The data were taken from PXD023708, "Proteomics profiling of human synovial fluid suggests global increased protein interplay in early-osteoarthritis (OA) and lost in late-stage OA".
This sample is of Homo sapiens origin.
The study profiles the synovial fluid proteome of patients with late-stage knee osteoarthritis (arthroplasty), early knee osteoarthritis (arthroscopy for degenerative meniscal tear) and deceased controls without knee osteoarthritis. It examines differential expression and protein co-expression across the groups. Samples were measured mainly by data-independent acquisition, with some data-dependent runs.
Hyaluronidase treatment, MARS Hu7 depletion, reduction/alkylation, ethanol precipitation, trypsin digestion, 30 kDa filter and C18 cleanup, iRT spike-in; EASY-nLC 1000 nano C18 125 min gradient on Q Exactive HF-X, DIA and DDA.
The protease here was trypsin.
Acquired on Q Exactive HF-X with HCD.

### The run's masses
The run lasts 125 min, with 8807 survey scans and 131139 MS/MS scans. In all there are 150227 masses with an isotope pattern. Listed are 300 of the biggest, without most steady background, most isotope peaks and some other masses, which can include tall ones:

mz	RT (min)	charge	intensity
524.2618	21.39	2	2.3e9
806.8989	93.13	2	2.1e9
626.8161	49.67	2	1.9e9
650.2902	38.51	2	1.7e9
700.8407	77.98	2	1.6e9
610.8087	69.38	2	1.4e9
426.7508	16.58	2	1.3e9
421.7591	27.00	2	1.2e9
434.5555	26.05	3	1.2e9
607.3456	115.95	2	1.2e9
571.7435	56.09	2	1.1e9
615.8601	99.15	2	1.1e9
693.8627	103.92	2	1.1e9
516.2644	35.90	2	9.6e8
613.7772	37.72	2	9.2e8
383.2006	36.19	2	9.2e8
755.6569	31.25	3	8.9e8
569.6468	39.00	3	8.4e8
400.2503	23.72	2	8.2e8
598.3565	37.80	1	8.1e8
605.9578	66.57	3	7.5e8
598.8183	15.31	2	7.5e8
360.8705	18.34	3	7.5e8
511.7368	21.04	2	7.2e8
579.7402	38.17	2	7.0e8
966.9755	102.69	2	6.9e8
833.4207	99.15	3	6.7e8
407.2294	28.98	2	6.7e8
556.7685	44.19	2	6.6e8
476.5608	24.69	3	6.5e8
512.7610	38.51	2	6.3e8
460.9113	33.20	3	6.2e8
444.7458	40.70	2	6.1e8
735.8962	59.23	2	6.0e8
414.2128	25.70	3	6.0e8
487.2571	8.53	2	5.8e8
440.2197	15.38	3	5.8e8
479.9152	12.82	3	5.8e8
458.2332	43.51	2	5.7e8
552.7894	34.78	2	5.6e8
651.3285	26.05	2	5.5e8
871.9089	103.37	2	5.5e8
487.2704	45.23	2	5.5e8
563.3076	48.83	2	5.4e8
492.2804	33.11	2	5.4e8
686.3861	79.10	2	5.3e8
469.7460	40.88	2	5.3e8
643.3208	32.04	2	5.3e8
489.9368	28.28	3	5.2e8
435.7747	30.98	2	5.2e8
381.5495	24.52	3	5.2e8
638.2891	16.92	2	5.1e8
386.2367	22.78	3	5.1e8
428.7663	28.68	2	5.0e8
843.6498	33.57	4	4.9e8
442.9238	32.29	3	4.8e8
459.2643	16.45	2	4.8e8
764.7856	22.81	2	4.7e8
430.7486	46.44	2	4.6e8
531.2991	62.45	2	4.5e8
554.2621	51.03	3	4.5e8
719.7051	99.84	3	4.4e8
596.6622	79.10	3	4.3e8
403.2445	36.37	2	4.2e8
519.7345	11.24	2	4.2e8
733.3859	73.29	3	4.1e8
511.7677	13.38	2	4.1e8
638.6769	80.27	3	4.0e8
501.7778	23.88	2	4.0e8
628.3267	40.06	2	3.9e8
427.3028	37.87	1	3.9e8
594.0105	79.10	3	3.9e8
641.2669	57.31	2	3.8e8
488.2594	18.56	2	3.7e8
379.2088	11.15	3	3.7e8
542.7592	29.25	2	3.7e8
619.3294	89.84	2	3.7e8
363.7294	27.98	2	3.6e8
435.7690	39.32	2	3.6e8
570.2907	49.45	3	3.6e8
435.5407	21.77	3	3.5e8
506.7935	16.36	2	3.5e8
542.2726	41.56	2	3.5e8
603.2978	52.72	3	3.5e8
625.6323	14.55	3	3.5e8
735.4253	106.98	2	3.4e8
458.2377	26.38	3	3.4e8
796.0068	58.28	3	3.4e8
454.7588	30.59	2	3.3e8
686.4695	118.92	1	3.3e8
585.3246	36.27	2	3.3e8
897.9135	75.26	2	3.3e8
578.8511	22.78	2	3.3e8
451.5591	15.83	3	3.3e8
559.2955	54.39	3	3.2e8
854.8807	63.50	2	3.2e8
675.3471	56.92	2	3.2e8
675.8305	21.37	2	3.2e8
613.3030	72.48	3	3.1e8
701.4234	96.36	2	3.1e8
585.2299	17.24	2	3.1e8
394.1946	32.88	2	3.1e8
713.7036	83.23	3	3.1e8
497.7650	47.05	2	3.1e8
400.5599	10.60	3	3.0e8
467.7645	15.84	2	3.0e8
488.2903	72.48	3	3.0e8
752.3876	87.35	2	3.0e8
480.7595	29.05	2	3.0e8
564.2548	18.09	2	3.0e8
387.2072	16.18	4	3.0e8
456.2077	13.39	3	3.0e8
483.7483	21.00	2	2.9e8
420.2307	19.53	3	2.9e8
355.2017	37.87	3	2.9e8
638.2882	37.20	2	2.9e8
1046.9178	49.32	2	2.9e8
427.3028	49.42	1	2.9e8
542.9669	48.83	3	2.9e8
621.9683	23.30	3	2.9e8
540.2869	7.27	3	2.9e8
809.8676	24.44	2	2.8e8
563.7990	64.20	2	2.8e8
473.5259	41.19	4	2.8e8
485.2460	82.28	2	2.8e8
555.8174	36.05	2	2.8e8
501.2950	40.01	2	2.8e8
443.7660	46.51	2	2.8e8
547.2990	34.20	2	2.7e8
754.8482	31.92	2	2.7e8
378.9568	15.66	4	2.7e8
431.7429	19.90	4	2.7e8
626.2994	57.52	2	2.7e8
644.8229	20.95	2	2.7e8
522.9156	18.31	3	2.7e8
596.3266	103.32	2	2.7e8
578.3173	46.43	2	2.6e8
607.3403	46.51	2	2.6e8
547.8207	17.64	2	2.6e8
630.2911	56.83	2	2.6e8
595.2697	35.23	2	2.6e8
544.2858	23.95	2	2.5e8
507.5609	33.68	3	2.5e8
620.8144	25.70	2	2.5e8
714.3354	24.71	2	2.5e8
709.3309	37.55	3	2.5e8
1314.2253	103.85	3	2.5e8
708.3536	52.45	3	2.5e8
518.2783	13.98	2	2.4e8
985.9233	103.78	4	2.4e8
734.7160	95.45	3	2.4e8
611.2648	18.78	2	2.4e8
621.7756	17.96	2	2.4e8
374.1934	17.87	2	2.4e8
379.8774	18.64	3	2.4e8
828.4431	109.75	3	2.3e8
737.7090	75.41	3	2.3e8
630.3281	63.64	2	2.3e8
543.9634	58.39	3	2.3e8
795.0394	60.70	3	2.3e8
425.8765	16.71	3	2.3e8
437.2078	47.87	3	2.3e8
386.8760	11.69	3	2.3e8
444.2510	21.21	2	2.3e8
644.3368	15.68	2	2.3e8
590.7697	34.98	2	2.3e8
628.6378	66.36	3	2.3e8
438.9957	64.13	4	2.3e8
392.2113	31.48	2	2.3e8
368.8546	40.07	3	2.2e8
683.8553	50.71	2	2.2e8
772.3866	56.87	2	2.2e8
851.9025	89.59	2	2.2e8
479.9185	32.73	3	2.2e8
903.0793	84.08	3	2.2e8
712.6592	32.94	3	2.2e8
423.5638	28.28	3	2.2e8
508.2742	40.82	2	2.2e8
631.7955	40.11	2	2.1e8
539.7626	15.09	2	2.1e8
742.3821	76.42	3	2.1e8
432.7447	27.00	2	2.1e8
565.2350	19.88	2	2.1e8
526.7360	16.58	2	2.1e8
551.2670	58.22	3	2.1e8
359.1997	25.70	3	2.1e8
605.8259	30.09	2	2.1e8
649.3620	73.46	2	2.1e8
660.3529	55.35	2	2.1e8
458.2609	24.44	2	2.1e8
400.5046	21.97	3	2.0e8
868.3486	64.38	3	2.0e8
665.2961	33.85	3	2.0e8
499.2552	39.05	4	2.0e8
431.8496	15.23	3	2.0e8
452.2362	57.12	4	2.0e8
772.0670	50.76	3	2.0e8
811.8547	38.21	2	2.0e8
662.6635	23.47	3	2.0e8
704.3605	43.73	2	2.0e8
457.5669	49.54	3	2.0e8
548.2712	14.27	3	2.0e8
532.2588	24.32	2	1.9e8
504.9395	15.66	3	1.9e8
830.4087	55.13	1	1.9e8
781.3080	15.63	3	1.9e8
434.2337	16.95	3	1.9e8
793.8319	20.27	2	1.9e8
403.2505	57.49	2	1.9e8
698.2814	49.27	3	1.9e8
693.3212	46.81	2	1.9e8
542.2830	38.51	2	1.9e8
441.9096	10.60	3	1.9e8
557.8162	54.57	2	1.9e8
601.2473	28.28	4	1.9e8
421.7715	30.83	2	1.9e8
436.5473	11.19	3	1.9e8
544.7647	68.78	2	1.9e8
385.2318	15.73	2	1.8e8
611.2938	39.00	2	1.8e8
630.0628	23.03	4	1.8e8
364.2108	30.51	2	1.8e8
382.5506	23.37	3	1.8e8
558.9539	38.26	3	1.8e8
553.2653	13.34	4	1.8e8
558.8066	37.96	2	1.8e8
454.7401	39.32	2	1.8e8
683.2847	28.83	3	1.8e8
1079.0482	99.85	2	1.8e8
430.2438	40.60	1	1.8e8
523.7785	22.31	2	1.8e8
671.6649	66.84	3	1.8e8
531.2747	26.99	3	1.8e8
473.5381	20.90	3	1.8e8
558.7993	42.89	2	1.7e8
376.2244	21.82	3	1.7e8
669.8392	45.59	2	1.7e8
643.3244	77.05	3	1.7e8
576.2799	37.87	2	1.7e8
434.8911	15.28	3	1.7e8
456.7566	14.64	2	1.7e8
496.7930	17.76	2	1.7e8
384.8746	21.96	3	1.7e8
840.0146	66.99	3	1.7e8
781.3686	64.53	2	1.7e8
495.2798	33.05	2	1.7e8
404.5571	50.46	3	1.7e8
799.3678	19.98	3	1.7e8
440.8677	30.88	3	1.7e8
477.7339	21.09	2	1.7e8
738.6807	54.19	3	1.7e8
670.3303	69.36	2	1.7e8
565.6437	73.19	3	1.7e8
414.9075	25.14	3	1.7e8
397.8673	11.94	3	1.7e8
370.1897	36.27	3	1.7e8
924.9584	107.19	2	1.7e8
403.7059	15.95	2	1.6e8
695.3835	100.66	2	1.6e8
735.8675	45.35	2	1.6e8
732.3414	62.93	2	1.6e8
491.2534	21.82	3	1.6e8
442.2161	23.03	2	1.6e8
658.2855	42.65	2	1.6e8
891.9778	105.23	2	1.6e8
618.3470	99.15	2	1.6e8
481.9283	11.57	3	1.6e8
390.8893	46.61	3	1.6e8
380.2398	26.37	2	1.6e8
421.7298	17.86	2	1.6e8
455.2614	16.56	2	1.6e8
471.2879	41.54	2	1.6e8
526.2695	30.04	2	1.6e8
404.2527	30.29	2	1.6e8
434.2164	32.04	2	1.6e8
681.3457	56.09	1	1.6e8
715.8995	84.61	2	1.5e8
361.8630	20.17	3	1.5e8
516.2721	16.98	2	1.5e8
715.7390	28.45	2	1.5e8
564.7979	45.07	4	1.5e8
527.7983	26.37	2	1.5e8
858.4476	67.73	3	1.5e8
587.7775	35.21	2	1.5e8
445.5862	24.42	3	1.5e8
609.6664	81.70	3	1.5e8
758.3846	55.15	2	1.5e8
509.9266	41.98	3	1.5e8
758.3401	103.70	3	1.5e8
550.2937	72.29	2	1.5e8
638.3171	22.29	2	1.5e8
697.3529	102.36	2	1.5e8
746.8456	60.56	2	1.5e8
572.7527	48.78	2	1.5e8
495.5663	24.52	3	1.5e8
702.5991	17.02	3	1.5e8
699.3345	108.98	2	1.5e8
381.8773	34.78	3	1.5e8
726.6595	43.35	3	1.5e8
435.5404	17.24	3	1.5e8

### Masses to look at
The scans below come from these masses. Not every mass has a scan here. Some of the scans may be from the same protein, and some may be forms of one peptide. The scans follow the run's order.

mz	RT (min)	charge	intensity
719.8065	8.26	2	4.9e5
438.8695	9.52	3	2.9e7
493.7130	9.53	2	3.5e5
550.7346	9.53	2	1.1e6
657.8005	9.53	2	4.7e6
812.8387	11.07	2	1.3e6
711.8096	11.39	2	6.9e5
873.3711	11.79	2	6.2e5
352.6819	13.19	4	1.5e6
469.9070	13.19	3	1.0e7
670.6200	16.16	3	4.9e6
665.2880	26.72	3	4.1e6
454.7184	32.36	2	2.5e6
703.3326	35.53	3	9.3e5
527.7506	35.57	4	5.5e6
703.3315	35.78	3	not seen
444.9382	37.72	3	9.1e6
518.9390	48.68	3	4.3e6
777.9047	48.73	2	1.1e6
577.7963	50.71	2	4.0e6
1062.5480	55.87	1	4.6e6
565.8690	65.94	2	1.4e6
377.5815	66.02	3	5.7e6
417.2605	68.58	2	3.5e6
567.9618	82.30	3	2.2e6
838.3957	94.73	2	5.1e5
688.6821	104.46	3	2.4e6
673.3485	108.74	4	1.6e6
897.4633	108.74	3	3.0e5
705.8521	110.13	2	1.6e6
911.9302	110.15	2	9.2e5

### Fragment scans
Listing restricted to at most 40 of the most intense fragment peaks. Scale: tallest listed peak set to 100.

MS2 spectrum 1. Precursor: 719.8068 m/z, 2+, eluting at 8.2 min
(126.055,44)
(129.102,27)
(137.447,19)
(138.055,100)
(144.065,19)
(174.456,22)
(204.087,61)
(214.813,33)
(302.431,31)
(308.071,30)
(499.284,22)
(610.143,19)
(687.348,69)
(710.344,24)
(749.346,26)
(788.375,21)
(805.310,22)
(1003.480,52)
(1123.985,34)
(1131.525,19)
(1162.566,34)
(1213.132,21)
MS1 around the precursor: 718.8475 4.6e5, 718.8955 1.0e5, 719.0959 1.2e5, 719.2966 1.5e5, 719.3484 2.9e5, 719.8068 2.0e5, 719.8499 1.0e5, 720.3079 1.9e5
Matched peaks: 788.375 y6; 1003.480 y8; 1131.525 y9; 308.071 b2
First choice: M(ox)C(cam)QSQNEELQR (75%); something else (25%)

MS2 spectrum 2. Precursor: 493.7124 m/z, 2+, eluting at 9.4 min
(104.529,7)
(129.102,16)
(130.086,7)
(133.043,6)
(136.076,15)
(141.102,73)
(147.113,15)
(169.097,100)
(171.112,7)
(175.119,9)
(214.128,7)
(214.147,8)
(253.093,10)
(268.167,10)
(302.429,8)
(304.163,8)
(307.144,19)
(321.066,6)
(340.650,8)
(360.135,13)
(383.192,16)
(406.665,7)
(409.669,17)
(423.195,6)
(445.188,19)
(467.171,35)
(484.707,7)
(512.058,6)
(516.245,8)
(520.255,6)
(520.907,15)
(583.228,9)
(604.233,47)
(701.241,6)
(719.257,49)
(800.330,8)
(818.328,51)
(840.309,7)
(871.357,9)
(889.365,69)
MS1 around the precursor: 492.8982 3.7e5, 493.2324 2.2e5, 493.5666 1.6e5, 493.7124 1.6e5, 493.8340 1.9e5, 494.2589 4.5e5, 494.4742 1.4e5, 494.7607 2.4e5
Matched peaks: 147.113 y1; 307.144 y2; 467.171 y3; 604.233 y4; 719.257 y5; 360.135 y5²⁺; 818.328 y6; 409.669 y6²⁺; 889.365 y7; 445.188 y7²⁺; 169.097 b2; 268.167 b3; 383.192 b4; 520.255 b5; 340.650 b6²⁺; 840.309 b7; 129.102 y1-H2O; 130.086 y1-NH3; 701.241 y5-H2O; 800.330 y6-H2O; 871.357 y7-H2O; 141.102 a2; 484.707 prec-H2O²⁺; 171.112 int AV; 253.093 int DH; 321.066 int C(cam)C(cam); 133.043 immonium C(cam)
First choice: PAVDHC(cam)C(cam)K (99%)

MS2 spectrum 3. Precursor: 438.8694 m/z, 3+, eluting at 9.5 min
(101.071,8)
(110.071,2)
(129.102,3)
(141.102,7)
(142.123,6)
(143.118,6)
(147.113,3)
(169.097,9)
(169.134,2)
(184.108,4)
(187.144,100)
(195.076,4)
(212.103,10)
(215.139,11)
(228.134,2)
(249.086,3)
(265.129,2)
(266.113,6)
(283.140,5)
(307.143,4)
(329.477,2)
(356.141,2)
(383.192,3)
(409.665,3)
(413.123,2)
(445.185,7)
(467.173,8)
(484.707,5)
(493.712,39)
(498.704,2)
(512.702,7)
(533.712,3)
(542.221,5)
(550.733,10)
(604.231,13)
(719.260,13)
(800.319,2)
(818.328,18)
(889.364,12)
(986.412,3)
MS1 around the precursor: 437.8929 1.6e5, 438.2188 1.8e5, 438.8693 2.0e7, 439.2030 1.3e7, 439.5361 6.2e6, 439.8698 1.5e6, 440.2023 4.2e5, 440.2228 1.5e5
Relative to scan 2, this peptide measures about 328.18 Da heavier. The two peak together, so the shorter may have broken off the longer in the ion source. Shared peaks include that scan's y2, y3, y4, y5, y6, y6²⁺, y7 and y7²⁺.
Matched peaks: 147.113 y1; 307.143 y2; 467.173 y3; 604.231 y4; 719.260 y5; 818.328 y6; 409.665 y6²⁺; 889.364 y7; 445.185 y7²⁺; 986.412 y8; 493.712 y8²⁺; 329.477 y8³⁺; 550.733 y9²⁺; 215.139 b2; 129.102 y1-H2O; 800.319 y6-H2O; 484.707 y8-H2O²⁺; 542.221 y9-NH3²⁺; 187.144 a2; 141.102 int PA-CO; 169.097 int PA; 184.108 int NP-CO; 212.103 int NP; 228.134 int IN; 283.140 int NPA; 383.192 int PAVD; 413.123 int DHC(cam); 110.071 immonium H
First choice: TINPAVDHC(cam)C(cam)K (99%)

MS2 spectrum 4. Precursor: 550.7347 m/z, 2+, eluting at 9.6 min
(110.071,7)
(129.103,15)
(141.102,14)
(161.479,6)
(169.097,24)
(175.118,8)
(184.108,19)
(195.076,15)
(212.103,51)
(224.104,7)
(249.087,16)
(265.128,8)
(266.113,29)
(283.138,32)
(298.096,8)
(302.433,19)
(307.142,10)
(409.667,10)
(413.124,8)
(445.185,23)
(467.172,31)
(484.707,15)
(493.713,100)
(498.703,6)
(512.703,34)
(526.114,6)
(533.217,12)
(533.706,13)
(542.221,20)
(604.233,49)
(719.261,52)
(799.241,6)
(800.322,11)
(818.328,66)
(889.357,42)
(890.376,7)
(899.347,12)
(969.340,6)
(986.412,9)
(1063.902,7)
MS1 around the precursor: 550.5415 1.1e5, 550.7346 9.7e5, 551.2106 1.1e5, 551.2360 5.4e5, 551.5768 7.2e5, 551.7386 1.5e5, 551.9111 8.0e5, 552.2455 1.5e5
Compared with scan 2, the neutral mass is about 114.04 Da heavier. The two peak together, so the shorter may have broken off the longer in the ion source. Shared peaks include scan 2's y2, y3, y4, y5, y6, y6²⁺, y7 and y7²⁺. Shifted by that mass: scan 2's b2 to 283.138 (b3 here).
Matched peaks: 307.142 y2; 467.172 y3; 604.233 y4; 719.261 y5; 818.328 y6; 409.667 y6²⁺; 889.357 y7; 445.185 y7²⁺; 986.412 y8; 493.713 y8²⁺; 212.103 b2; 283.138 b3; 129.103 y1-H2O; 800.322 y6-H2O; 484.707 y8-H2O²⁺; 195.076 b2-NH3; 265.128 b3-H2O; 266.113 b3-NH3; 184.108 a2; 542.221 prec-NH3²⁺; 141.102 int PA-CO; 169.097 int PA; 298.096 int HC(cam); 413.124 int DHC(cam); 110.071 immonium H
First choice: NPAVDHC(cam)C(cam)K (99%)

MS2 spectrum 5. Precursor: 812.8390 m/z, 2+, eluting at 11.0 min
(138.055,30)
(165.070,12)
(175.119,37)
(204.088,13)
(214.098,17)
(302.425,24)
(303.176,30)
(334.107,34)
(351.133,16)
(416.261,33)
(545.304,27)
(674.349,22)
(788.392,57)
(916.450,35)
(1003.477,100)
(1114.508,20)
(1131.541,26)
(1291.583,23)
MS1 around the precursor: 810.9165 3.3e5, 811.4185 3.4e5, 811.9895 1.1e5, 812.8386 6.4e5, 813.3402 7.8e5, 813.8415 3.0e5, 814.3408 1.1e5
Matched peaks: 175.119 y1; 303.176 y2; 416.261 y3; 545.304 y4; 674.349 y5; 788.392 y6; 916.450 y7; 1003.477 y8; 1131.541 y9; 1291.583 y10; 334.107 b3; 1114.508 y9-NH3
First choice: ADM(ox)C(cam)QSQNEELQR (99%)

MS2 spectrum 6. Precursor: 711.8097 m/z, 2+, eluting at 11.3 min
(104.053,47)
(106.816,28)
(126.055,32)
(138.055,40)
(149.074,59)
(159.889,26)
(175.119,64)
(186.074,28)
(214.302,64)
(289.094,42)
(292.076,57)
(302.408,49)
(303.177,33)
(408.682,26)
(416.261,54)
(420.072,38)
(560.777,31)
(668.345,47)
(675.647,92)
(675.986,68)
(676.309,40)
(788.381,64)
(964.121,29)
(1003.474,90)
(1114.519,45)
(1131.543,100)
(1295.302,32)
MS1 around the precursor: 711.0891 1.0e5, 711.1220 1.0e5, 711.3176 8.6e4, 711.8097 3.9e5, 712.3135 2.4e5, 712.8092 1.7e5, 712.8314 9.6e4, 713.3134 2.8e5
Compared with scan 5, the neutral mass is about 202.06 Da lighter. Recurring here: that scan's y1, y2, y3, y6, y8 and y9.
Matched peaks: 175.119 y1; 303.177 y2; 416.261 y3; 788.381 y6; 1003.474 y8; 1131.543 y9; 292.076 b2; 1114.519 y9-NH3; 289.094 int C(cam)Q; 104.053 immonium M
First choice: MC(cam)QSQNEELQR (99%)

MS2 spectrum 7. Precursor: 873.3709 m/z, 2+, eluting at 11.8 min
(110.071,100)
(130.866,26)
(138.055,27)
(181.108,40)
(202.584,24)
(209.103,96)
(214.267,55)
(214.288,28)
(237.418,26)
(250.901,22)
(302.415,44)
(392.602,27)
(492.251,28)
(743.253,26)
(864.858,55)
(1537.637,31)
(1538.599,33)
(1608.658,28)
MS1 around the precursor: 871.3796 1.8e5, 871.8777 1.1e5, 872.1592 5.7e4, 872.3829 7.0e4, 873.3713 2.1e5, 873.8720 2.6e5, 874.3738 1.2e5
Matched peaks: 1537.637 y12; 1608.658 y13; 209.103 b2; 743.253 b6; 181.108 a2; 864.858 prec-NH3²⁺; 110.071 immonium H
First choice: HADMC(cam)QSQNEELQR (60%); something else (40%)

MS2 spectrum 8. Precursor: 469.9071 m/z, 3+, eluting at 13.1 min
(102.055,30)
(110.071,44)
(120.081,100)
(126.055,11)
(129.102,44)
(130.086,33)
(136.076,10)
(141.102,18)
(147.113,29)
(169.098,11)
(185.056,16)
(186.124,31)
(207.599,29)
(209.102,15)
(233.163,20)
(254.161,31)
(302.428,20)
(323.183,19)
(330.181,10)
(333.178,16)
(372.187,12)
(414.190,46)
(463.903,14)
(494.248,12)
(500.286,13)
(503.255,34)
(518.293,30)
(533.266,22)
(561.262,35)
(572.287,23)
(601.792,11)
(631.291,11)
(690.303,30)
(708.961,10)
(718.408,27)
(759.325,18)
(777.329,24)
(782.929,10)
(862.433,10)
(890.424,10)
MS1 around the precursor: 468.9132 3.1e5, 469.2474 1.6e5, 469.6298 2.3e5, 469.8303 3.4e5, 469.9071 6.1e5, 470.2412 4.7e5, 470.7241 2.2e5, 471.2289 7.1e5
Matched peaks: 147.113 y1; 333.178 y3; 518.293 y4; 718.408 y6; 254.161 b2; 414.190 b3; 207.599 b3²⁺; 561.262 b4; 690.303 b5; 777.329 b6; 890.424 b7; 129.102 y1-H2O; 130.086 y1-NH3; 500.286 y4-H2O; 759.325 b6-H2O; 533.266 a4; 463.903 prec-H2O³⁺; 372.187 int K(cam)AD; 102.055 immonium E; 120.081 immonium F
First choice: RPC(cam)FESLK(cam)ADK (90%)

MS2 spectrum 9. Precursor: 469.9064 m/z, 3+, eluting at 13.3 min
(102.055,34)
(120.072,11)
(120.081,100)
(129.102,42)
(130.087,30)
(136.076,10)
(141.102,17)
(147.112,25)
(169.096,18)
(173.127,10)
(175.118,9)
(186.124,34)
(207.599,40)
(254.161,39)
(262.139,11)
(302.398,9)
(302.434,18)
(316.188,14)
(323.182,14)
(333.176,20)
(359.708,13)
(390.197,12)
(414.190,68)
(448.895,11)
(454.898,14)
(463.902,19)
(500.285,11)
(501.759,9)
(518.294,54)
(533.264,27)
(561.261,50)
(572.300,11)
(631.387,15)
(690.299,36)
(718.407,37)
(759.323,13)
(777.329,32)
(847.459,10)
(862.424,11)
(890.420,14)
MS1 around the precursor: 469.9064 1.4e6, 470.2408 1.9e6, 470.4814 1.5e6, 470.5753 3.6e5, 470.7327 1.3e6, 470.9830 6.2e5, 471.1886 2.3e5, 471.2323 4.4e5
The same precursor as scan 8 and at about the same time. The peaks in common include scan 8's b4, b5, b6, b7, y1, y3, y4 and y6.
Matched peaks: 147.112 y1; 262.139 y2; 333.176 y3; 518.294 y4; 631.387 y5; 316.188 y5²⁺; 718.407 y6; 359.708 y6²⁺; 847.459 y7; 254.161 b2; 414.190 b3; 207.599 b3²⁺; 561.261 b4; 690.299 b5; 777.329 b6; 890.420 b7; 129.102 y1-H2O; 130.087 y1-NH3; 500.285 y4-H2O; 759.323 b6-H2O; 533.264 a4; 862.424 a7; 463.902 prec-H2O³⁺; 102.055 immonium E; 120.081 immonium F
First choice: RPC(cam)FESLK(cam)ADK (75%); something else (25%)

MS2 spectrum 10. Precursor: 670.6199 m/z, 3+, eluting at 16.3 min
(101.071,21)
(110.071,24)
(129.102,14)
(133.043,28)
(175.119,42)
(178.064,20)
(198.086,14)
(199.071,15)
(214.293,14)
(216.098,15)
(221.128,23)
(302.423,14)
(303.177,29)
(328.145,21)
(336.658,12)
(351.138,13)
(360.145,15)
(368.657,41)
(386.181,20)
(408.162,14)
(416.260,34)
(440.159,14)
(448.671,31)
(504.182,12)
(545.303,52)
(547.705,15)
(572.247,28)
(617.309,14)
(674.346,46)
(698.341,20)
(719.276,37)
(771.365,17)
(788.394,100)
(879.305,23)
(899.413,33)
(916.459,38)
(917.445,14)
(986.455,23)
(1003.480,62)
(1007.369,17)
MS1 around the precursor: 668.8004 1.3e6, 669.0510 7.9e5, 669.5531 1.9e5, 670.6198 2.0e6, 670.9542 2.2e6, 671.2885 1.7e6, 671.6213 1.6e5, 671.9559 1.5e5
Against scan 5, this peptide measures about 385.17 Da heavier. Shared peaks include scan 5's y1, y2, y3, y4, y5, y6 and y8. Moved by the same mass: scan 5's b3 to 719.276 (b6 here).
Matched peaks: 175.119 y1; 303.177 y2; 416.260 y3; 545.303 y4; 674.346 y5; 788.394 y6; 1003.480 y8; 386.181 b3; 572.247 b5; 719.276 b6; 360.145 b6²⁺; 879.305 b7; 440.159 b7²⁺; 1007.369 b8; 504.182 b8²⁺; 547.705 b9²⁺; 771.365 y6-NH3; 899.413 y7-NH3; 986.455 y8-NH3; 351.138 b6-H2O²⁺; 221.128 a2; 198.086 int QS-H2O; 216.098 int QS; 101.071 immonium Q; 110.071 immonium H; 133.043 immonium C(cam)
First choice: TFHADM(ox)C(cam)QSQNEELQR (99%)

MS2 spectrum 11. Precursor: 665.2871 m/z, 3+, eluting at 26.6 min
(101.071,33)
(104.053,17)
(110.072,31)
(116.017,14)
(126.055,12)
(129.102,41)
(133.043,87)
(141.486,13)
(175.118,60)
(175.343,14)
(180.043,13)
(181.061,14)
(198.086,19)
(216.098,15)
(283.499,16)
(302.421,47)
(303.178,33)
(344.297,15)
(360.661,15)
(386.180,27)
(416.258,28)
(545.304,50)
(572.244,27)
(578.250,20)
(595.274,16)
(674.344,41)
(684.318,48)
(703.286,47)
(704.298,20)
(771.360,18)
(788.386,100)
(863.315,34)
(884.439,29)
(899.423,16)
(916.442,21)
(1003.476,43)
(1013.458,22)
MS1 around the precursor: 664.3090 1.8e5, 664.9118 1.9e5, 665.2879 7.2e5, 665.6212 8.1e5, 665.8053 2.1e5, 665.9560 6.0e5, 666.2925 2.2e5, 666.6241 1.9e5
Against scan 10, the neutral mass is about 16.00 Da lighter. Shared peaks include scan 10's b5, y1, y2, y3, y4, y5, y6 and y8. Moved by the same mass: scan 10's b6 to 703.286, b7 to 863.315.
Matched peaks: 175.118 y1; 303.178 y2; 416.258 y3; 545.304 y4; 674.344 y5; 788.386 y6; 916.442 y7; 1003.476 y8; 386.180 b3; 572.244 b5; 703.286 b6; 863.315 b7; 771.360 y6-NH3; 899.423 y7-NH3; 198.086 int QS-H2O; 216.098 int QS; 101.071 immonium Q; 104.053 immonium M; 110.072 immonium H; 133.043 immonium C(cam)
First choice: TFHADMC(cam)QSQNEELQR (99%)

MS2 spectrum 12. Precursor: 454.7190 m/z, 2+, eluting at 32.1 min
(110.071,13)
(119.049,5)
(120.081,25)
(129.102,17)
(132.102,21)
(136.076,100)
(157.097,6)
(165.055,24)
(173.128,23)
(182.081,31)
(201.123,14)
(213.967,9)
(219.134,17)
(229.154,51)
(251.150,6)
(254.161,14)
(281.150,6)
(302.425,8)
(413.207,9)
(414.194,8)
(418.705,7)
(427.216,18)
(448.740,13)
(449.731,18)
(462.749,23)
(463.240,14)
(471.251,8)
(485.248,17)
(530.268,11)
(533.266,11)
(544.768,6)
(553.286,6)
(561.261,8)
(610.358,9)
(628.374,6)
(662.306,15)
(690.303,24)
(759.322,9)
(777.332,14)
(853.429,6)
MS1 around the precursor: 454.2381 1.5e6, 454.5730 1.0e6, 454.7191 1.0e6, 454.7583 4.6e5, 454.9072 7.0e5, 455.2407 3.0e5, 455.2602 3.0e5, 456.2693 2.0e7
Against scan 8, this peptide measures about 499.28 Da lighter. Shared peaks include that scan's b2, b3, b4, b5 and b6. Shifted by that mass: scan 8's y6 to 219.134 (y2 here).
Matched peaks: 132.102 y1; 219.134 y2; 254.161 b2; 414.194 b3; 561.261 b4; 690.303 b5; 777.332 b6; 201.123 y2-H2O; 759.322 b6-H2O; 533.266 a4; 662.306 a5; 120.081 immonium F
First choice: RPC(cam)FESL (98%)

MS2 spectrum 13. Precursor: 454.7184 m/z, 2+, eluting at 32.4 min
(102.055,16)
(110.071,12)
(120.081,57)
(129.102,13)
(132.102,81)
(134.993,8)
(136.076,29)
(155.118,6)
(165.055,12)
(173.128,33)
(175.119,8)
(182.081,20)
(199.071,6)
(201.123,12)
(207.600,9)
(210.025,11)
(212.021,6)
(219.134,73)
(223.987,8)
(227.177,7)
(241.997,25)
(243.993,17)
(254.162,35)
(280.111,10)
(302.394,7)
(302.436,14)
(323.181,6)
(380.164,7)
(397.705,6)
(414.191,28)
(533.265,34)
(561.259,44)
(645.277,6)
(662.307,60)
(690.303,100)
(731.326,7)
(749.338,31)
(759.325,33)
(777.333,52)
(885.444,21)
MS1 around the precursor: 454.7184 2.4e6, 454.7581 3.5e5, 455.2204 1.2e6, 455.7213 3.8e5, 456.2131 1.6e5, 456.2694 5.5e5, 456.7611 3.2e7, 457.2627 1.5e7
The same precursor as scan 12 and at about the same time. Shared peaks include scan 12's b2, b3, b4, b5, b6, y1 and y2.
Matched peaks: 132.102 y1; 219.134 y2; 254.162 b2; 414.191 b3; 561.259 b4; 690.303 b5; 777.333 b6; 201.123 y2-H2O; 759.325 b6-H2O; 380.164 b6-H2O²⁺; 533.265 a4; 662.307 a5; 749.338 a6; 102.055 immonium E; 120.081 immonium F
First choice: RPC(cam)FESL (98%)

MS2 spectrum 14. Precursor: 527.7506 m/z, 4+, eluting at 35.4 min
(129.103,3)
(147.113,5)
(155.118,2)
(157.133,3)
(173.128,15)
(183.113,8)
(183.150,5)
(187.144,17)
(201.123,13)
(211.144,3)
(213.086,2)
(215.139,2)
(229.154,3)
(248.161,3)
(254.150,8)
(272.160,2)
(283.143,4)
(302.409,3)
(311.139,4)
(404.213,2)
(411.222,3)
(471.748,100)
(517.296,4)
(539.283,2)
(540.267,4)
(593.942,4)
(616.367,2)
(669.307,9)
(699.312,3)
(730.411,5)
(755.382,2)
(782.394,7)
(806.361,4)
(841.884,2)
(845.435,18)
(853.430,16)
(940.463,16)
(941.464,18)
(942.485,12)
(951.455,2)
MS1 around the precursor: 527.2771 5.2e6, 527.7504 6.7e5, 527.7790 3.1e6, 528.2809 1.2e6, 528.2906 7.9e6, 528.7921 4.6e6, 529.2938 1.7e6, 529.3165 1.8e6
Matched peaks: 755.382 y6; 699.312 y10²⁺; 806.361 y12²⁺; 841.884 y13²⁺; 593.942 y14³⁺; 215.139 b2; 187.144 a2
First choice: TINPAVDHC(cam)C(cam)K(cam)TNFAFR (25%); TINPAVDH(cam)C(cam)C(cam)KTNFAFR (15%); something else (60%)
Same sequence; the site is what is uncertain.

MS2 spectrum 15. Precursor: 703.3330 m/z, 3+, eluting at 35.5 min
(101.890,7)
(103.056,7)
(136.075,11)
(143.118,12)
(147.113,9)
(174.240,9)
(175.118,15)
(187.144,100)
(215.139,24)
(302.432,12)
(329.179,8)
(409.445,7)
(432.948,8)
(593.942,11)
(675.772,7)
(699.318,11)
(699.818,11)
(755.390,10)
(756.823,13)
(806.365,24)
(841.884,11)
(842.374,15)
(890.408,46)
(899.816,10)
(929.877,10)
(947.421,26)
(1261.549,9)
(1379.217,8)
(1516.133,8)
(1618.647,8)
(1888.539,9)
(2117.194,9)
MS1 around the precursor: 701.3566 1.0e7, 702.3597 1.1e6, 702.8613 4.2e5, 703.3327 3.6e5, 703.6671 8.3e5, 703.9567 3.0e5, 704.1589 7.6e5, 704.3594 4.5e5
Matched peaks: 175.118 y1; 755.390 y6; 699.318 y10²⁺; 756.823 y11²⁺; 806.365 y12²⁺; 841.884 y13²⁺; 890.408 y14²⁺; 593.942 y14³⁺; 947.421 y15²⁺; 215.139 b2; 329.179 b3; 187.144 a2; 699.818 y10²⁺ M+1
First choice: TINPAVDHC(cam)C(cam)K(cam)TNFAFR (50%); TINPAVDH(cam)C(cam)C(cam)KTNFAFR (25%); something else (25%)
Same sequence; the site is what is uncertain.

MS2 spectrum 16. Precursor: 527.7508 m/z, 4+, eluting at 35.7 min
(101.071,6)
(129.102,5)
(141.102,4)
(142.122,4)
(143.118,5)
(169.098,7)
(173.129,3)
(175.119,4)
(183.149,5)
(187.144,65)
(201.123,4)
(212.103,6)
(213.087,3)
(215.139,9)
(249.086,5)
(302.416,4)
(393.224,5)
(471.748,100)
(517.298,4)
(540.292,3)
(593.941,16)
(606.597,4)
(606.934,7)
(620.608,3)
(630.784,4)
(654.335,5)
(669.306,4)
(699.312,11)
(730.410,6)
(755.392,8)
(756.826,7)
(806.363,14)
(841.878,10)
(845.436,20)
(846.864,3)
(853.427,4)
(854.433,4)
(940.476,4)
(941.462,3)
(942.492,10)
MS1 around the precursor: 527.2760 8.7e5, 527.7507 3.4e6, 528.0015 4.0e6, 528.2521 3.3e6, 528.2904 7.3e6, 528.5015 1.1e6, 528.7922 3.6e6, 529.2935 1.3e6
Against scan 3, this peptide measures about 793.39 Da heavier. The peaks in common include scan 3's b2. Moved by the same mass, divided by the ion's charge: scan 3's y6²⁺ to 806.363 (y12²⁺ here), y7²⁺ to 841.878 (y13²⁺ here), y8³⁺ to 593.941 (y14³⁺ here).
Matched peaks: 175.119 y1; 393.224 y3; 540.292 y4; 654.335 y5; 630.784 y9²⁺; 699.312 y10²⁺; 756.826 y11²⁺; 806.363 y12²⁺; 841.878 y13²⁺; 593.941 y14³⁺; 215.139 b2; 187.144 a2; 141.102 int PA-CO; 169.098 int PA; 212.103 int NP
First choice: TINPAVDHC(cam)C(cam)K(cam)TNFAFR (70%); something else (30%)

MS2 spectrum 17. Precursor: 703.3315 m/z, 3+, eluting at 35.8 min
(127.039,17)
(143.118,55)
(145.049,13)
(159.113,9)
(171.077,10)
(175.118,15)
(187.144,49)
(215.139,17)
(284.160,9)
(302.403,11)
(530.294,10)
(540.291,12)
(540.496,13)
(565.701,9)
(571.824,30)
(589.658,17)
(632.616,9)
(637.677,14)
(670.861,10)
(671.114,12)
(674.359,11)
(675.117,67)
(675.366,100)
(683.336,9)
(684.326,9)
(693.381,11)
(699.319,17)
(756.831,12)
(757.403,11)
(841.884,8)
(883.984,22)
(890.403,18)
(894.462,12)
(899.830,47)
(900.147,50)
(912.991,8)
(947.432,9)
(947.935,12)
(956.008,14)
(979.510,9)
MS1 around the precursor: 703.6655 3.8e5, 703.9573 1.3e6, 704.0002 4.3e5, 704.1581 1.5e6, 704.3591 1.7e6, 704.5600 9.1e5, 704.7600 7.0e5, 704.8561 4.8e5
Matched peaks: 175.118 y1; 540.291 y4; 699.319 y10²⁺; 756.831 y11²⁺; 841.884 y13²⁺; 890.403 y14²⁺; 947.432 y15²⁺; 215.139 b2; 187.144 a2; 947.935 y15²⁺ M+1
First choice: TINPAVDHC(cam)C(cam)K(cam)TNFAFR (25%); TINPAVDH(cam)C(cam)C(cam)KTNFAFR (10%); something else (65%)
Same sequence; the site is what is uncertain.

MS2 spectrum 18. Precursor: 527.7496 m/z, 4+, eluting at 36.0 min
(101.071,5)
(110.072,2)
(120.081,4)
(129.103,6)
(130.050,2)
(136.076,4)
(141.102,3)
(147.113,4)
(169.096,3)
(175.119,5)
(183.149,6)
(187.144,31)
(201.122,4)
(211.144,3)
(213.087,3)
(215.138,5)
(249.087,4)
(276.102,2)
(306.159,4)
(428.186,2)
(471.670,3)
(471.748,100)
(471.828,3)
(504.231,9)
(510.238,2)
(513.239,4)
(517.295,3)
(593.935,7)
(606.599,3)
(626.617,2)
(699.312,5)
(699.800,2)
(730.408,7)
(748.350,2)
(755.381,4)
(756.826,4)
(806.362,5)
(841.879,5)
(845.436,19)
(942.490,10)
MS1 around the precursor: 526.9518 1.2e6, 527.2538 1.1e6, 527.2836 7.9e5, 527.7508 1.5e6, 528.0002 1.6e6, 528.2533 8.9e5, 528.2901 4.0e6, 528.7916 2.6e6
Matched peaks: 175.119 y1; 755.381 y6; 699.312 y10²⁺; 756.826 y11²⁺; 806.362 y12²⁺; 841.879 y13²⁺; 593.935 y14³⁺; 215.138 b2; 187.144 a2; 110.072 immonium H; 120.081 immonium F
First choice: TINPAVDHC(cam)C(cam)K(cam)TNFAFR (45%); TINPAVDH(cam)C(cam)C(cam)KTNFAFR (30%); something else (25%)
Same sequence; the site is what is uncertain.

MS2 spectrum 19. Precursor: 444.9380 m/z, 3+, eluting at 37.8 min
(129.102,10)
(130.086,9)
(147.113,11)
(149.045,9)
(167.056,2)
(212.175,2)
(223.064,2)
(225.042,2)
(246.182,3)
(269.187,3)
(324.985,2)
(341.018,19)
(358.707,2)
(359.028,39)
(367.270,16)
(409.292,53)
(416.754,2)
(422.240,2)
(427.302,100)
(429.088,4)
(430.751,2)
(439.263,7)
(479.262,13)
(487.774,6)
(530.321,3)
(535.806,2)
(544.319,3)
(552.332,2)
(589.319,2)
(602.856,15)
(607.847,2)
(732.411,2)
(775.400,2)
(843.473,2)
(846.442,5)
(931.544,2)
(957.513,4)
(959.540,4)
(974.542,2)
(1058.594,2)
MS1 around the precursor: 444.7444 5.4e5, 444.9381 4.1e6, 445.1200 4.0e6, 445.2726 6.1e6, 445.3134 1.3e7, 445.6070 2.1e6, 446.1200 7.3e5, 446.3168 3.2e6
Matched peaks: 147.113 y1; 246.182 y2; 552.332 y9²⁺; 602.856 y10²⁺; 430.751 b7²⁺; 974.542 b8; 487.774 b8²⁺; 544.319 b9²⁺; 129.102 y1-H2O; 130.086 y1-NH3; 843.473 b7-NH3; 422.240 b7-NH3²⁺; 957.513 b8-NH3; 479.262 b8-NH3²⁺; 535.806 b9-NH3²⁺; 439.263 prec-NH3³⁺
First choice: KTDRFLVNLVK (99%)

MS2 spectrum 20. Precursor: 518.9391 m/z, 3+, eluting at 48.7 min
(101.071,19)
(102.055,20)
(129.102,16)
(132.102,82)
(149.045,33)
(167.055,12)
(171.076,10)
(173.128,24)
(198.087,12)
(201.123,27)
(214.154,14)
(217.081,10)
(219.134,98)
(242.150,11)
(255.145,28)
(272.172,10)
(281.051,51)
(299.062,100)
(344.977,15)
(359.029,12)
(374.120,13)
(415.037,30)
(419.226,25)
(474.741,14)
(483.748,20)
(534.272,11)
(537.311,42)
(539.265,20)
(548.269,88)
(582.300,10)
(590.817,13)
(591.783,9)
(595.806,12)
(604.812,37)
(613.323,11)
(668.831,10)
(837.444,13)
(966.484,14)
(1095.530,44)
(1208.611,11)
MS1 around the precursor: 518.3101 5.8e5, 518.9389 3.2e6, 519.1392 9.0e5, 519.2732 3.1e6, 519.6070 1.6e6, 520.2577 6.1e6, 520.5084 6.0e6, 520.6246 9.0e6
Matched peaks: 132.102 y1; 219.134 y2; 837.444 b7; 419.226 b7²⁺; 966.484 b8; 483.748 b8²⁺; 1095.530 b9; 548.269 b9²⁺; 1208.611 b10; 604.812 b10²⁺; 201.123 y2-H2O; 474.741 b8-H2O²⁺; 539.265 b9-H2O²⁺; 595.806 b10-H2O²⁺; 214.154 int LQ-CO; 217.081 int TD; 242.150 int LQ; 374.120 int DEE; 101.071 immonium Q; 102.055 immonium E
First choice: LKHELTDEELQSL (99%)

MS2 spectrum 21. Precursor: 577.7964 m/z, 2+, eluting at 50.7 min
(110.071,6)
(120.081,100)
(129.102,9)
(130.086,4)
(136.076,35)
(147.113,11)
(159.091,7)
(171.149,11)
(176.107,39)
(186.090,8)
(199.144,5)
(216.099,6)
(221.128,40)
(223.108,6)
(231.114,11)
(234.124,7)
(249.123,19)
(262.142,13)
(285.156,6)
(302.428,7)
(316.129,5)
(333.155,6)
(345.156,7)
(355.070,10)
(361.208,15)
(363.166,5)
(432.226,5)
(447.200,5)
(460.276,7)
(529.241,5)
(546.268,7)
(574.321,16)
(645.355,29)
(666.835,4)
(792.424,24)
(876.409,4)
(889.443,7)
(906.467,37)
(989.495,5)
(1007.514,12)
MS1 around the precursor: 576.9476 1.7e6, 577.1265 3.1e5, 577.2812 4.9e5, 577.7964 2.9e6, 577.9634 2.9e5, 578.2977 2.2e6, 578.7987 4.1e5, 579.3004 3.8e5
Matched peaks: 147.113 y1; 262.142 y2; 361.208 y3; 460.276 y4; 574.321 y5; 645.355 y6; 792.424 y7; 906.467 y8; 1007.514 y9; 249.123 b2; 363.166 b3; 129.102 y1-H2O; 130.086 y1-NH3; 889.443 y8-NH3; 989.495 y9-H2O; 231.114 b2-H2O; 345.156 b3-H2O; 221.128 a2; 171.149 int VV-CO; 199.144 int VV; 216.099 int TN; 285.156 int ANV; 333.155 int NFA; 432.226 int FANV; 447.200 int NFAN; 120.081 immonium F
First choice: FTNFANVVDK (99%)

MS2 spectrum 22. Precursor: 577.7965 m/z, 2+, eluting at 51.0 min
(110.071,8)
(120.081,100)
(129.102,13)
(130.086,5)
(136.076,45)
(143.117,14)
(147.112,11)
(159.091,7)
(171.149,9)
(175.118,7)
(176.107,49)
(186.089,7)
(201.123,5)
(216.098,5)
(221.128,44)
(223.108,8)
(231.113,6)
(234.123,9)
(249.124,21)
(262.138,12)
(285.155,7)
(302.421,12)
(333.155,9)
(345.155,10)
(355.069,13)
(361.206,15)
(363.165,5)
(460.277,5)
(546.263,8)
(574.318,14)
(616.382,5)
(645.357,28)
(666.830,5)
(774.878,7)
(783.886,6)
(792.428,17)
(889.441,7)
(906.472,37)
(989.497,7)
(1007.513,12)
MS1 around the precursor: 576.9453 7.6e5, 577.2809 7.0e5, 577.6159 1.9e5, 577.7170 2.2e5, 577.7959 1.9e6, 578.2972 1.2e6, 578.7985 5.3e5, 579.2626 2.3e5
Same precursor as scan 21 and at about the same time. Shared peaks include scan 21's y2, y3, y4, y5, y6, y7, y8 and y9.
Matched peaks: 147.112 y1; 262.138 y2; 361.206 y3; 460.277 y4; 574.318 y5; 645.357 y6; 792.428 y7; 906.472 y8; 1007.513 y9; 249.124 b2; 363.165 b3; 129.102 y1-H2O; 130.086 y1-NH3; 889.441 y8-NH3; 989.497 y9-H2O; 231.113 b2-H2O; 345.155 b3-H2O; 221.128 a2; 216.098 int TN; 285.155 int ANV; 333.155 int NFA; 120.081 immonium F
First choice: FTNFANVVDK (99%)

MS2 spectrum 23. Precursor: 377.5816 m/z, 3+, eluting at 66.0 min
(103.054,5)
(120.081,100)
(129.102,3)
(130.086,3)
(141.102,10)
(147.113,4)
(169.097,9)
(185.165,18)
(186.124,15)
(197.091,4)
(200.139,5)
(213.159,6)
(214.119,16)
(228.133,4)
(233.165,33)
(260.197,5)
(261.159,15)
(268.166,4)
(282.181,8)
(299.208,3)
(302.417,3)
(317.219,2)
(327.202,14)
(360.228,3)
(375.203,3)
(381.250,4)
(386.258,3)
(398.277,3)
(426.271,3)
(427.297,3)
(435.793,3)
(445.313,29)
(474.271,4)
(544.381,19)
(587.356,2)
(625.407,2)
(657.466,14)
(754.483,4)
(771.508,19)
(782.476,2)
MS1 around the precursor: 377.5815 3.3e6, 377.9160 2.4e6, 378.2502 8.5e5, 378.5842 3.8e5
Matched peaks: 147.113 y1; 260.197 y2; 445.313 y3; 544.381 y4; 657.466 y5; 771.508 y6; 386.258 y6²⁺; 435.793 y7²⁺; 261.159 b2; 360.228 b3; 474.271 b4; 587.356 b5; 129.102 y1-H2O; 130.086 y1-NH3; 754.483 y6-NH3; 233.165 a2; 185.165 int LV-CO; 186.124 int VN-CO; 200.139 int NL-CO; 213.159 int LV; 214.119 int VN; 228.133 int NL; 299.208 int K(cam)L; 327.202 int LVN; 398.277 int LVK(cam); 426.271 int VNLV; 120.081 immonium F
First choice: FLVNLVK(cam)LK (70%); something else (30%)

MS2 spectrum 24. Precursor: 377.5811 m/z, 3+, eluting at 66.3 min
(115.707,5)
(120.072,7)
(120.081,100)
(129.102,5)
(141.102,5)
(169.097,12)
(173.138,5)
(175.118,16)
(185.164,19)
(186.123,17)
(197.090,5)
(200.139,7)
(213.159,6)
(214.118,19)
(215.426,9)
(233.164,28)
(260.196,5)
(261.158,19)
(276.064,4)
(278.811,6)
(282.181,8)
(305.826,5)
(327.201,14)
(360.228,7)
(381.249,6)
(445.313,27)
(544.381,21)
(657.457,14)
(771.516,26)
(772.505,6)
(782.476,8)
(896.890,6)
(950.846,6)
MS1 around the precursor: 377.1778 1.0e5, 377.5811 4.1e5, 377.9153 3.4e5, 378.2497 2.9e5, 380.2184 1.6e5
Matched peaks: 260.196 y2; 445.313 y3; 544.381 y4; 657.457 y5; 771.516 y6; 261.158 b2; 360.228 b3; 129.102 y1-H2O; 233.164 a2; 185.164 int LV-CO; 186.123 int VN-CO; 213.159 int LV; 214.118 int VN; 327.201 int LVN; 120.081 immonium F
First choice: FLVNLVK(cam)LK (90%)

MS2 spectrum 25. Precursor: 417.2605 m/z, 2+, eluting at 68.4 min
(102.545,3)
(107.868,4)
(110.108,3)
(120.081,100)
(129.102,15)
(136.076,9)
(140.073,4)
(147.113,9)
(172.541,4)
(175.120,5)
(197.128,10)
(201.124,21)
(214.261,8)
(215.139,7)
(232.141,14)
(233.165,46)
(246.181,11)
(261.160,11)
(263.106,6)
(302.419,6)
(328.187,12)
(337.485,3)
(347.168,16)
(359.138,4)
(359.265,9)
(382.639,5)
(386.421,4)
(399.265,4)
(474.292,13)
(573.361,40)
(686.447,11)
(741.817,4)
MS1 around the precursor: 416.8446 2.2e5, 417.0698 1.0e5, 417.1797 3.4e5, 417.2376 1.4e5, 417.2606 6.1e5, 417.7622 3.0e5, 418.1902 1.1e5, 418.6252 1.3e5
Matched peaks: 147.113 y1; 246.181 y2; 359.265 y3; 474.292 y4; 573.361 y5; 686.447 y6; 261.160 b2; 129.102 y1-H2O; 233.165 a2; 328.187 int LVN(deam); 120.081 immonium F
First choice: FLVN(deam)LVK (99%)

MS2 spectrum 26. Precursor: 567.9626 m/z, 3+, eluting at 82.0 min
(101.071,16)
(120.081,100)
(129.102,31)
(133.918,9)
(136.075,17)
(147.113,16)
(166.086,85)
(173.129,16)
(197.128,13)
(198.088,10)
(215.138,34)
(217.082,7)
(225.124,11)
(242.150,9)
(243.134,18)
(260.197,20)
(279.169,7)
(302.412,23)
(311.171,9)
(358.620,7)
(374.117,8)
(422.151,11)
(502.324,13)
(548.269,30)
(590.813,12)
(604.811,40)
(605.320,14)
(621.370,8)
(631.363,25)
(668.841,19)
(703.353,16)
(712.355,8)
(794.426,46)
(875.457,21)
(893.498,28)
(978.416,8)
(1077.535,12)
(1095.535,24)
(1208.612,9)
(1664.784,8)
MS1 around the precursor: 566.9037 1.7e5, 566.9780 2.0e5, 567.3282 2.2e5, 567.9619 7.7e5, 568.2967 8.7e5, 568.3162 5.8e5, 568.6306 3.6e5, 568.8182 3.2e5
Compared with scan 20, the neutral mass is about 147.07 Da heavier. Shared peaks include that scan's b9, b9²⁺, b10 and b10²⁺. Shifted by that mass: that scan's y1 to 279.169 (y2 here).
Matched peaks: 166.086 y1; 279.169 y2; 621.370 b5; 1095.535 b9; 548.269 b9²⁺; 1208.612 b10; 604.811 b10²⁺; 668.841 b11²⁺; 712.355 b12²⁺; 703.353 b12-H2O²⁺; 197.128 int LT-H2O; 215.138 int LT; 217.082 int TD; 225.124 int EL-H2O; 242.150 int LQ; 243.134 int EL; 374.117 int DEE; 101.071 immonium Q; 120.081 immonium F
First choice: LKHELTDEELQSLF (90%)

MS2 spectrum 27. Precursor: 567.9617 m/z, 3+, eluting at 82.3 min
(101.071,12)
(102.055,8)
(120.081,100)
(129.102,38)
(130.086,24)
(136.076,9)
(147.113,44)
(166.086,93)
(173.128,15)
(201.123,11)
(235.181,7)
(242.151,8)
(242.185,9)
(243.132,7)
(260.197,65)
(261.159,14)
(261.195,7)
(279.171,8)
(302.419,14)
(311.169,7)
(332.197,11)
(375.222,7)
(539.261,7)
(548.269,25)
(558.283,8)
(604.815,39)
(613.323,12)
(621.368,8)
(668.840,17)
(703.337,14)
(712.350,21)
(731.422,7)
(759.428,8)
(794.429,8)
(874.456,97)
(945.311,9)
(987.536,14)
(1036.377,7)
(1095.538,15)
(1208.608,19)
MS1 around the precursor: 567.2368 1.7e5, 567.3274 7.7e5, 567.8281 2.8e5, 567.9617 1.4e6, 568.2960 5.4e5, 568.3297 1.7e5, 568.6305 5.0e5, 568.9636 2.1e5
Same precursor as scan 26 and at about the same time. Shared peaks include that scan's b9, b9²⁺, b10, b10²⁺, b11²⁺, b12²⁺, y1 and y2.
Matched peaks: 166.086 y1; 279.171 y2; 242.185 b2; 621.368 b5; 1095.538 b9; 548.269 b9²⁺; 1208.608 b10; 604.815 b10²⁺; 668.840 b11²⁺; 712.350 b12²⁺; 261.159 y2-H2O; 539.261 b9-H2O²⁺; 173.128 int SL-CO; 201.123 int SL; 242.151 int LQ; 243.132 int EL; 101.071 immonium Q; 102.055 immonium E; 120.081 immonium F
First choice: LKHELTDEELQSLF (99%)

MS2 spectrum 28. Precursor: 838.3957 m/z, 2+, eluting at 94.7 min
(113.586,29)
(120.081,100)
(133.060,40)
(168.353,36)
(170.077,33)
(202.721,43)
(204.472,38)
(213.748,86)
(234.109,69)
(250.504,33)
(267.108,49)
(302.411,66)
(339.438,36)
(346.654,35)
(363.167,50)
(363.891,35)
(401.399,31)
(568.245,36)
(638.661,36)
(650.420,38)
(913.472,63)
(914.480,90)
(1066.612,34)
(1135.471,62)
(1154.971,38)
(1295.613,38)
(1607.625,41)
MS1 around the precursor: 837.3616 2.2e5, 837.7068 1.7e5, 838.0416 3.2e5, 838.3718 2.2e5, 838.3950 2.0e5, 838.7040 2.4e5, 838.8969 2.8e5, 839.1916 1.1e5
Matched peaks: 133.060 y1; 234.109 y2; 267.108 b2; 1295.613 b11; 363.167 y3-H2O; 120.081 immonium F
First choice: HELTDEELQSLFTN (80%); something else (20%)

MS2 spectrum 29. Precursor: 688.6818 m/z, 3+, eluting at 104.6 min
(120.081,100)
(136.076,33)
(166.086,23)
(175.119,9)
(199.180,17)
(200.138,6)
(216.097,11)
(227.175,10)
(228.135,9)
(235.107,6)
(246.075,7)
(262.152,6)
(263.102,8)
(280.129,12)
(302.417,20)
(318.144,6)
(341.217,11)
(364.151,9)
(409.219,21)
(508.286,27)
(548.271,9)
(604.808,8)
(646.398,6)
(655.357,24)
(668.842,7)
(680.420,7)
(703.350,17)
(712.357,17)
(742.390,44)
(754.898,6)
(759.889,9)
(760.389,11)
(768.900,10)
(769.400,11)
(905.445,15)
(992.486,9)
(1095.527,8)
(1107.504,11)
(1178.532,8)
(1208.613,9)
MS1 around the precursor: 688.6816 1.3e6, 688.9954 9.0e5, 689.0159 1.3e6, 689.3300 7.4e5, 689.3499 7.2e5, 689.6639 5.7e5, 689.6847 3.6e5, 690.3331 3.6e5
Relative to scan 26, the neutral mass is about 362.16 Da heavier. Recurring here: that scan's b9, b9²⁺, b10, b10²⁺, b11²⁺, b12²⁺ and y1.
Matched peaks: 166.086 y1; 280.129 y2; 508.286 b4; 1095.527 b9; 548.271 b9²⁺; 1208.613 b10; 604.808 b10²⁺; 668.842 b11²⁺; 712.357 b12²⁺; 768.900 b13²⁺; 263.102 y2-NH3; 364.151 y3-NH3; 703.350 b12-H2O²⁺; 759.889 b13-H2O²⁺; 760.389 b13-NH3²⁺; 216.097 int QS; 120.081 immonium F; 769.400 b13²⁺ M+1
First choice: LKHELTDEELQSLFTNF (99%)

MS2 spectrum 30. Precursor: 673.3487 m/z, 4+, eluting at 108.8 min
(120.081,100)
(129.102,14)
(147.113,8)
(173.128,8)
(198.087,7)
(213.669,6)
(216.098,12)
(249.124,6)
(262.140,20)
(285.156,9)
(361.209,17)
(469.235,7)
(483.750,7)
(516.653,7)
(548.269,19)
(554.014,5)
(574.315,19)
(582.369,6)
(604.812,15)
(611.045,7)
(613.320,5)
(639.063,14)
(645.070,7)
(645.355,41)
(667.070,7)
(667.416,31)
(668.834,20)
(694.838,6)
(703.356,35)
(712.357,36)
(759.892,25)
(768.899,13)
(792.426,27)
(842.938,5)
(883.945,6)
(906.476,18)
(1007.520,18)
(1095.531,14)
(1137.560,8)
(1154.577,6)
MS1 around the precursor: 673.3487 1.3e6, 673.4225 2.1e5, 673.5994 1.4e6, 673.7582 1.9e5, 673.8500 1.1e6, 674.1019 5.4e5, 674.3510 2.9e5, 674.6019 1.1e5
Compared with scan 29, the neutral mass is about 626.34 Da heavier. The peaks in common include scan 29's b9, b9²⁺, b10²⁺, b11²⁺, b12²⁺ and b13²⁺. Moved by the same mass: that scan's y1 to 792.426 (y7 here), y2 to 906.476 (y8 here).
Matched peaks: 147.113 y1; 262.140 y2; 361.209 y3; 574.315 y5; 645.355 y6; 792.426 y7; 906.476 y8; 1007.520 y9; 1154.577 y10; 483.750 b8²⁺; 1095.531 b9; 548.269 b9²⁺; 604.812 b10²⁺; 668.834 b11²⁺; 712.357 b12²⁺; 768.899 b13²⁺; 129.102 y1-H2O; 1137.560 y10-NH3; 703.356 b12-H2O²⁺; 759.892 b13-H2O²⁺; 883.945 b15-H2O²⁺; 198.087 int QS-H2O; 216.098 int QS; 249.124 int FT; 285.156 int ANV; 120.081 immonium F
First choice: LKHELTDEELQSLFTNFANVVDK (99%)

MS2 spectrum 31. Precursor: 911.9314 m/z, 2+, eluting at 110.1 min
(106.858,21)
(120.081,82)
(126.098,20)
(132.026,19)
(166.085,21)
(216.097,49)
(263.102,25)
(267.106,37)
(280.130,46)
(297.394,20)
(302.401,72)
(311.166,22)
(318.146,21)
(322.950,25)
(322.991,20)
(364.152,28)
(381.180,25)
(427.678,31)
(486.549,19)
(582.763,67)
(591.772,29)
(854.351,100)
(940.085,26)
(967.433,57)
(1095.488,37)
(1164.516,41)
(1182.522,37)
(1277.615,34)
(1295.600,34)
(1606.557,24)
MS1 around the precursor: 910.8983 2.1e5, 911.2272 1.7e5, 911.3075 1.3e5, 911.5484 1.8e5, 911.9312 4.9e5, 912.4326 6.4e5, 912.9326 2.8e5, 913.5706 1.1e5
Compared with scan 29, the neutral mass is about 241.18 Da lighter. The peaks in common include scan 29's y1 and y2. Moved by the same mass, divided by the ion's charge: scan 29's b4 to 267.106 (b2 here), b9 to 854.351 (b7 here), b9²⁺ to 427.678 (b7²⁺ here), b10 to 967.433 (b8 here), b12²⁺ to 591.772 (b10²⁺ here).
Matched peaks: 166.085 y1; 280.130 y2; 381.180 y3; 267.106 b2; 854.351 b7; 427.678 b7²⁺; 967.433 b8; 1095.488 b9; 1182.522 b10; 591.772 b10²⁺; 1295.600 b11; 263.102 y2-NH3; 364.152 y3-NH3; 1164.516 b10-H2O; 582.763 b10-H2O²⁺; 1277.615 b11-H2O; 216.097 int QS; 120.081 immonium F
First choice: HELTDEELQSLFTNF (99%)

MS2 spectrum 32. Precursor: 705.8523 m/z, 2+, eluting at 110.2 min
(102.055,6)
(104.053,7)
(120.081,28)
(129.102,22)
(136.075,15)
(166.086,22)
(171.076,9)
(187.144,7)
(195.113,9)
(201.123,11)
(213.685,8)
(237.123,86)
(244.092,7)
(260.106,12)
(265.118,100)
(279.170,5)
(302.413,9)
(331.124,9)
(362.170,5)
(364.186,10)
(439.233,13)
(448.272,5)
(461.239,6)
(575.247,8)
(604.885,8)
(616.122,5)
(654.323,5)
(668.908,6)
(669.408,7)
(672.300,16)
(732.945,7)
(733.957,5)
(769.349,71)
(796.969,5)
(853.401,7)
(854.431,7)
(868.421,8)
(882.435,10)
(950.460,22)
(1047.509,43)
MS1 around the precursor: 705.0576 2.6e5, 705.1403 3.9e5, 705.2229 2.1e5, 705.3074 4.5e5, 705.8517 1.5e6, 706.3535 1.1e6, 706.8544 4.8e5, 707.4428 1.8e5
Matched peaks: 166.086 y1; 279.170 y2; 853.401 y7; 950.460 y8; 1047.509 y9; 265.118 b2; 364.186 b3; 461.239 b4; 237.123 a2; 195.113 int PP; 244.092 int QD; 331.124 int SQD; 439.233 int PPPF; 575.247 int PFSQD; 654.323 int PPPFSQ; 672.300 int PPFSQD; 120.081 immonium F; 136.075 immonium Y
First choice: TYVPPPFSQDLF (99%)

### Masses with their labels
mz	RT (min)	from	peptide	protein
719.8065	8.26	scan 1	M(ox)C(cam)QSQNEELQR (uncertain)	AFM, if the peptide is right
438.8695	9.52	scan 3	TINPAVDHC(cam)C(cam)K	AFM
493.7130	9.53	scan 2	PAVDHC(cam)C(cam)K	AFM
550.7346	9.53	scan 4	NPAVDHC(cam)C(cam)K	AFM
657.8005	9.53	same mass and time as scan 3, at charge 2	TINPAVDHC(cam)C(cam)K	AFM
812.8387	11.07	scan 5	ADM(ox)C(cam)QSQNEELQR	AFM
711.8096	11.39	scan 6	MC(cam)QSQNEELQR	AFM
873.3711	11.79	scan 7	HADMC(cam)QSQNEELQR (uncertain)	AFM, if the peptide is right
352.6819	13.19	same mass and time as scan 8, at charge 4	RPC(cam)FESLK(cam)ADK	AFM
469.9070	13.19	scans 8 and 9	RPC(cam)FESLK(cam)ADK	AFM
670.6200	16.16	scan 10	TFHADM(ox)C(cam)QSQNEELQR	AFM
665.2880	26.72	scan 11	TFHADMC(cam)QSQNEELQR	AFM
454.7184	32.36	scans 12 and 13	RPC(cam)FESL	AFM
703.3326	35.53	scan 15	TINPAVDHC(cam)C(cam)K(cam)TNFAFR (only a guess)	AFM, if the peptide is right
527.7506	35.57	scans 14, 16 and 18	TINPAVDHC(cam)C(cam)K(cam)TNFAFR (uncertain)	AFM, if the peptide is right
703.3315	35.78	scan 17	TINPAVDHC(cam)C(cam)K(cam)TNFAFR (only a guess)	AFM, if the peptide is right
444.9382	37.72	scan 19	KTDRFLVNLVK	AFM
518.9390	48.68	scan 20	LKHELTDEELQSL	AFM
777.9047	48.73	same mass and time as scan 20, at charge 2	LKHELTDEELQSL	AFM
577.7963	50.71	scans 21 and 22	FTNFANVVDK	AFM
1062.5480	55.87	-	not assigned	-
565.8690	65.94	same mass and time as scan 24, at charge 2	FLVNLVK(cam)LK	AFM
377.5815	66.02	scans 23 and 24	FLVNLVK(cam)LK	AFM
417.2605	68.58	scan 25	FLVN(deam)LVK	AFM
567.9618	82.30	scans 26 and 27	LKHELTDEELQSLF	AFM
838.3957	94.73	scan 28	HELTDEELQSLFTN (uncertain)	AFM, if the peptide is right
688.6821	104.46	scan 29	LKHELTDEELQSLFTNF	AFM
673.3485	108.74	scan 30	LKHELTDEELQSLFTNFANVVDK	AFM
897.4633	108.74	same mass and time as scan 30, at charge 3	LKHELTDEELQSLFTNFANVVDK	AFM
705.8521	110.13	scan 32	TYVPPPFSQDLF	AFM
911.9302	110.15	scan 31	HELTDEELQSLFTNF	AFM

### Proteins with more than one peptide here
- Scans 2, 3, 4, 5, 6, 8, 10, 11, 12, 13, 19, 20, 21, 22, 24, 25, 26, 27, 29, 30, 31 and 32: 18 peptides of Afamin (AFM, P43652). These scans cover residues 490-500 and 507-579 of its 599 residues. Scans 1, 7, 9, 14, 15, 16, 17, 18, 23 and 28 may belong here too.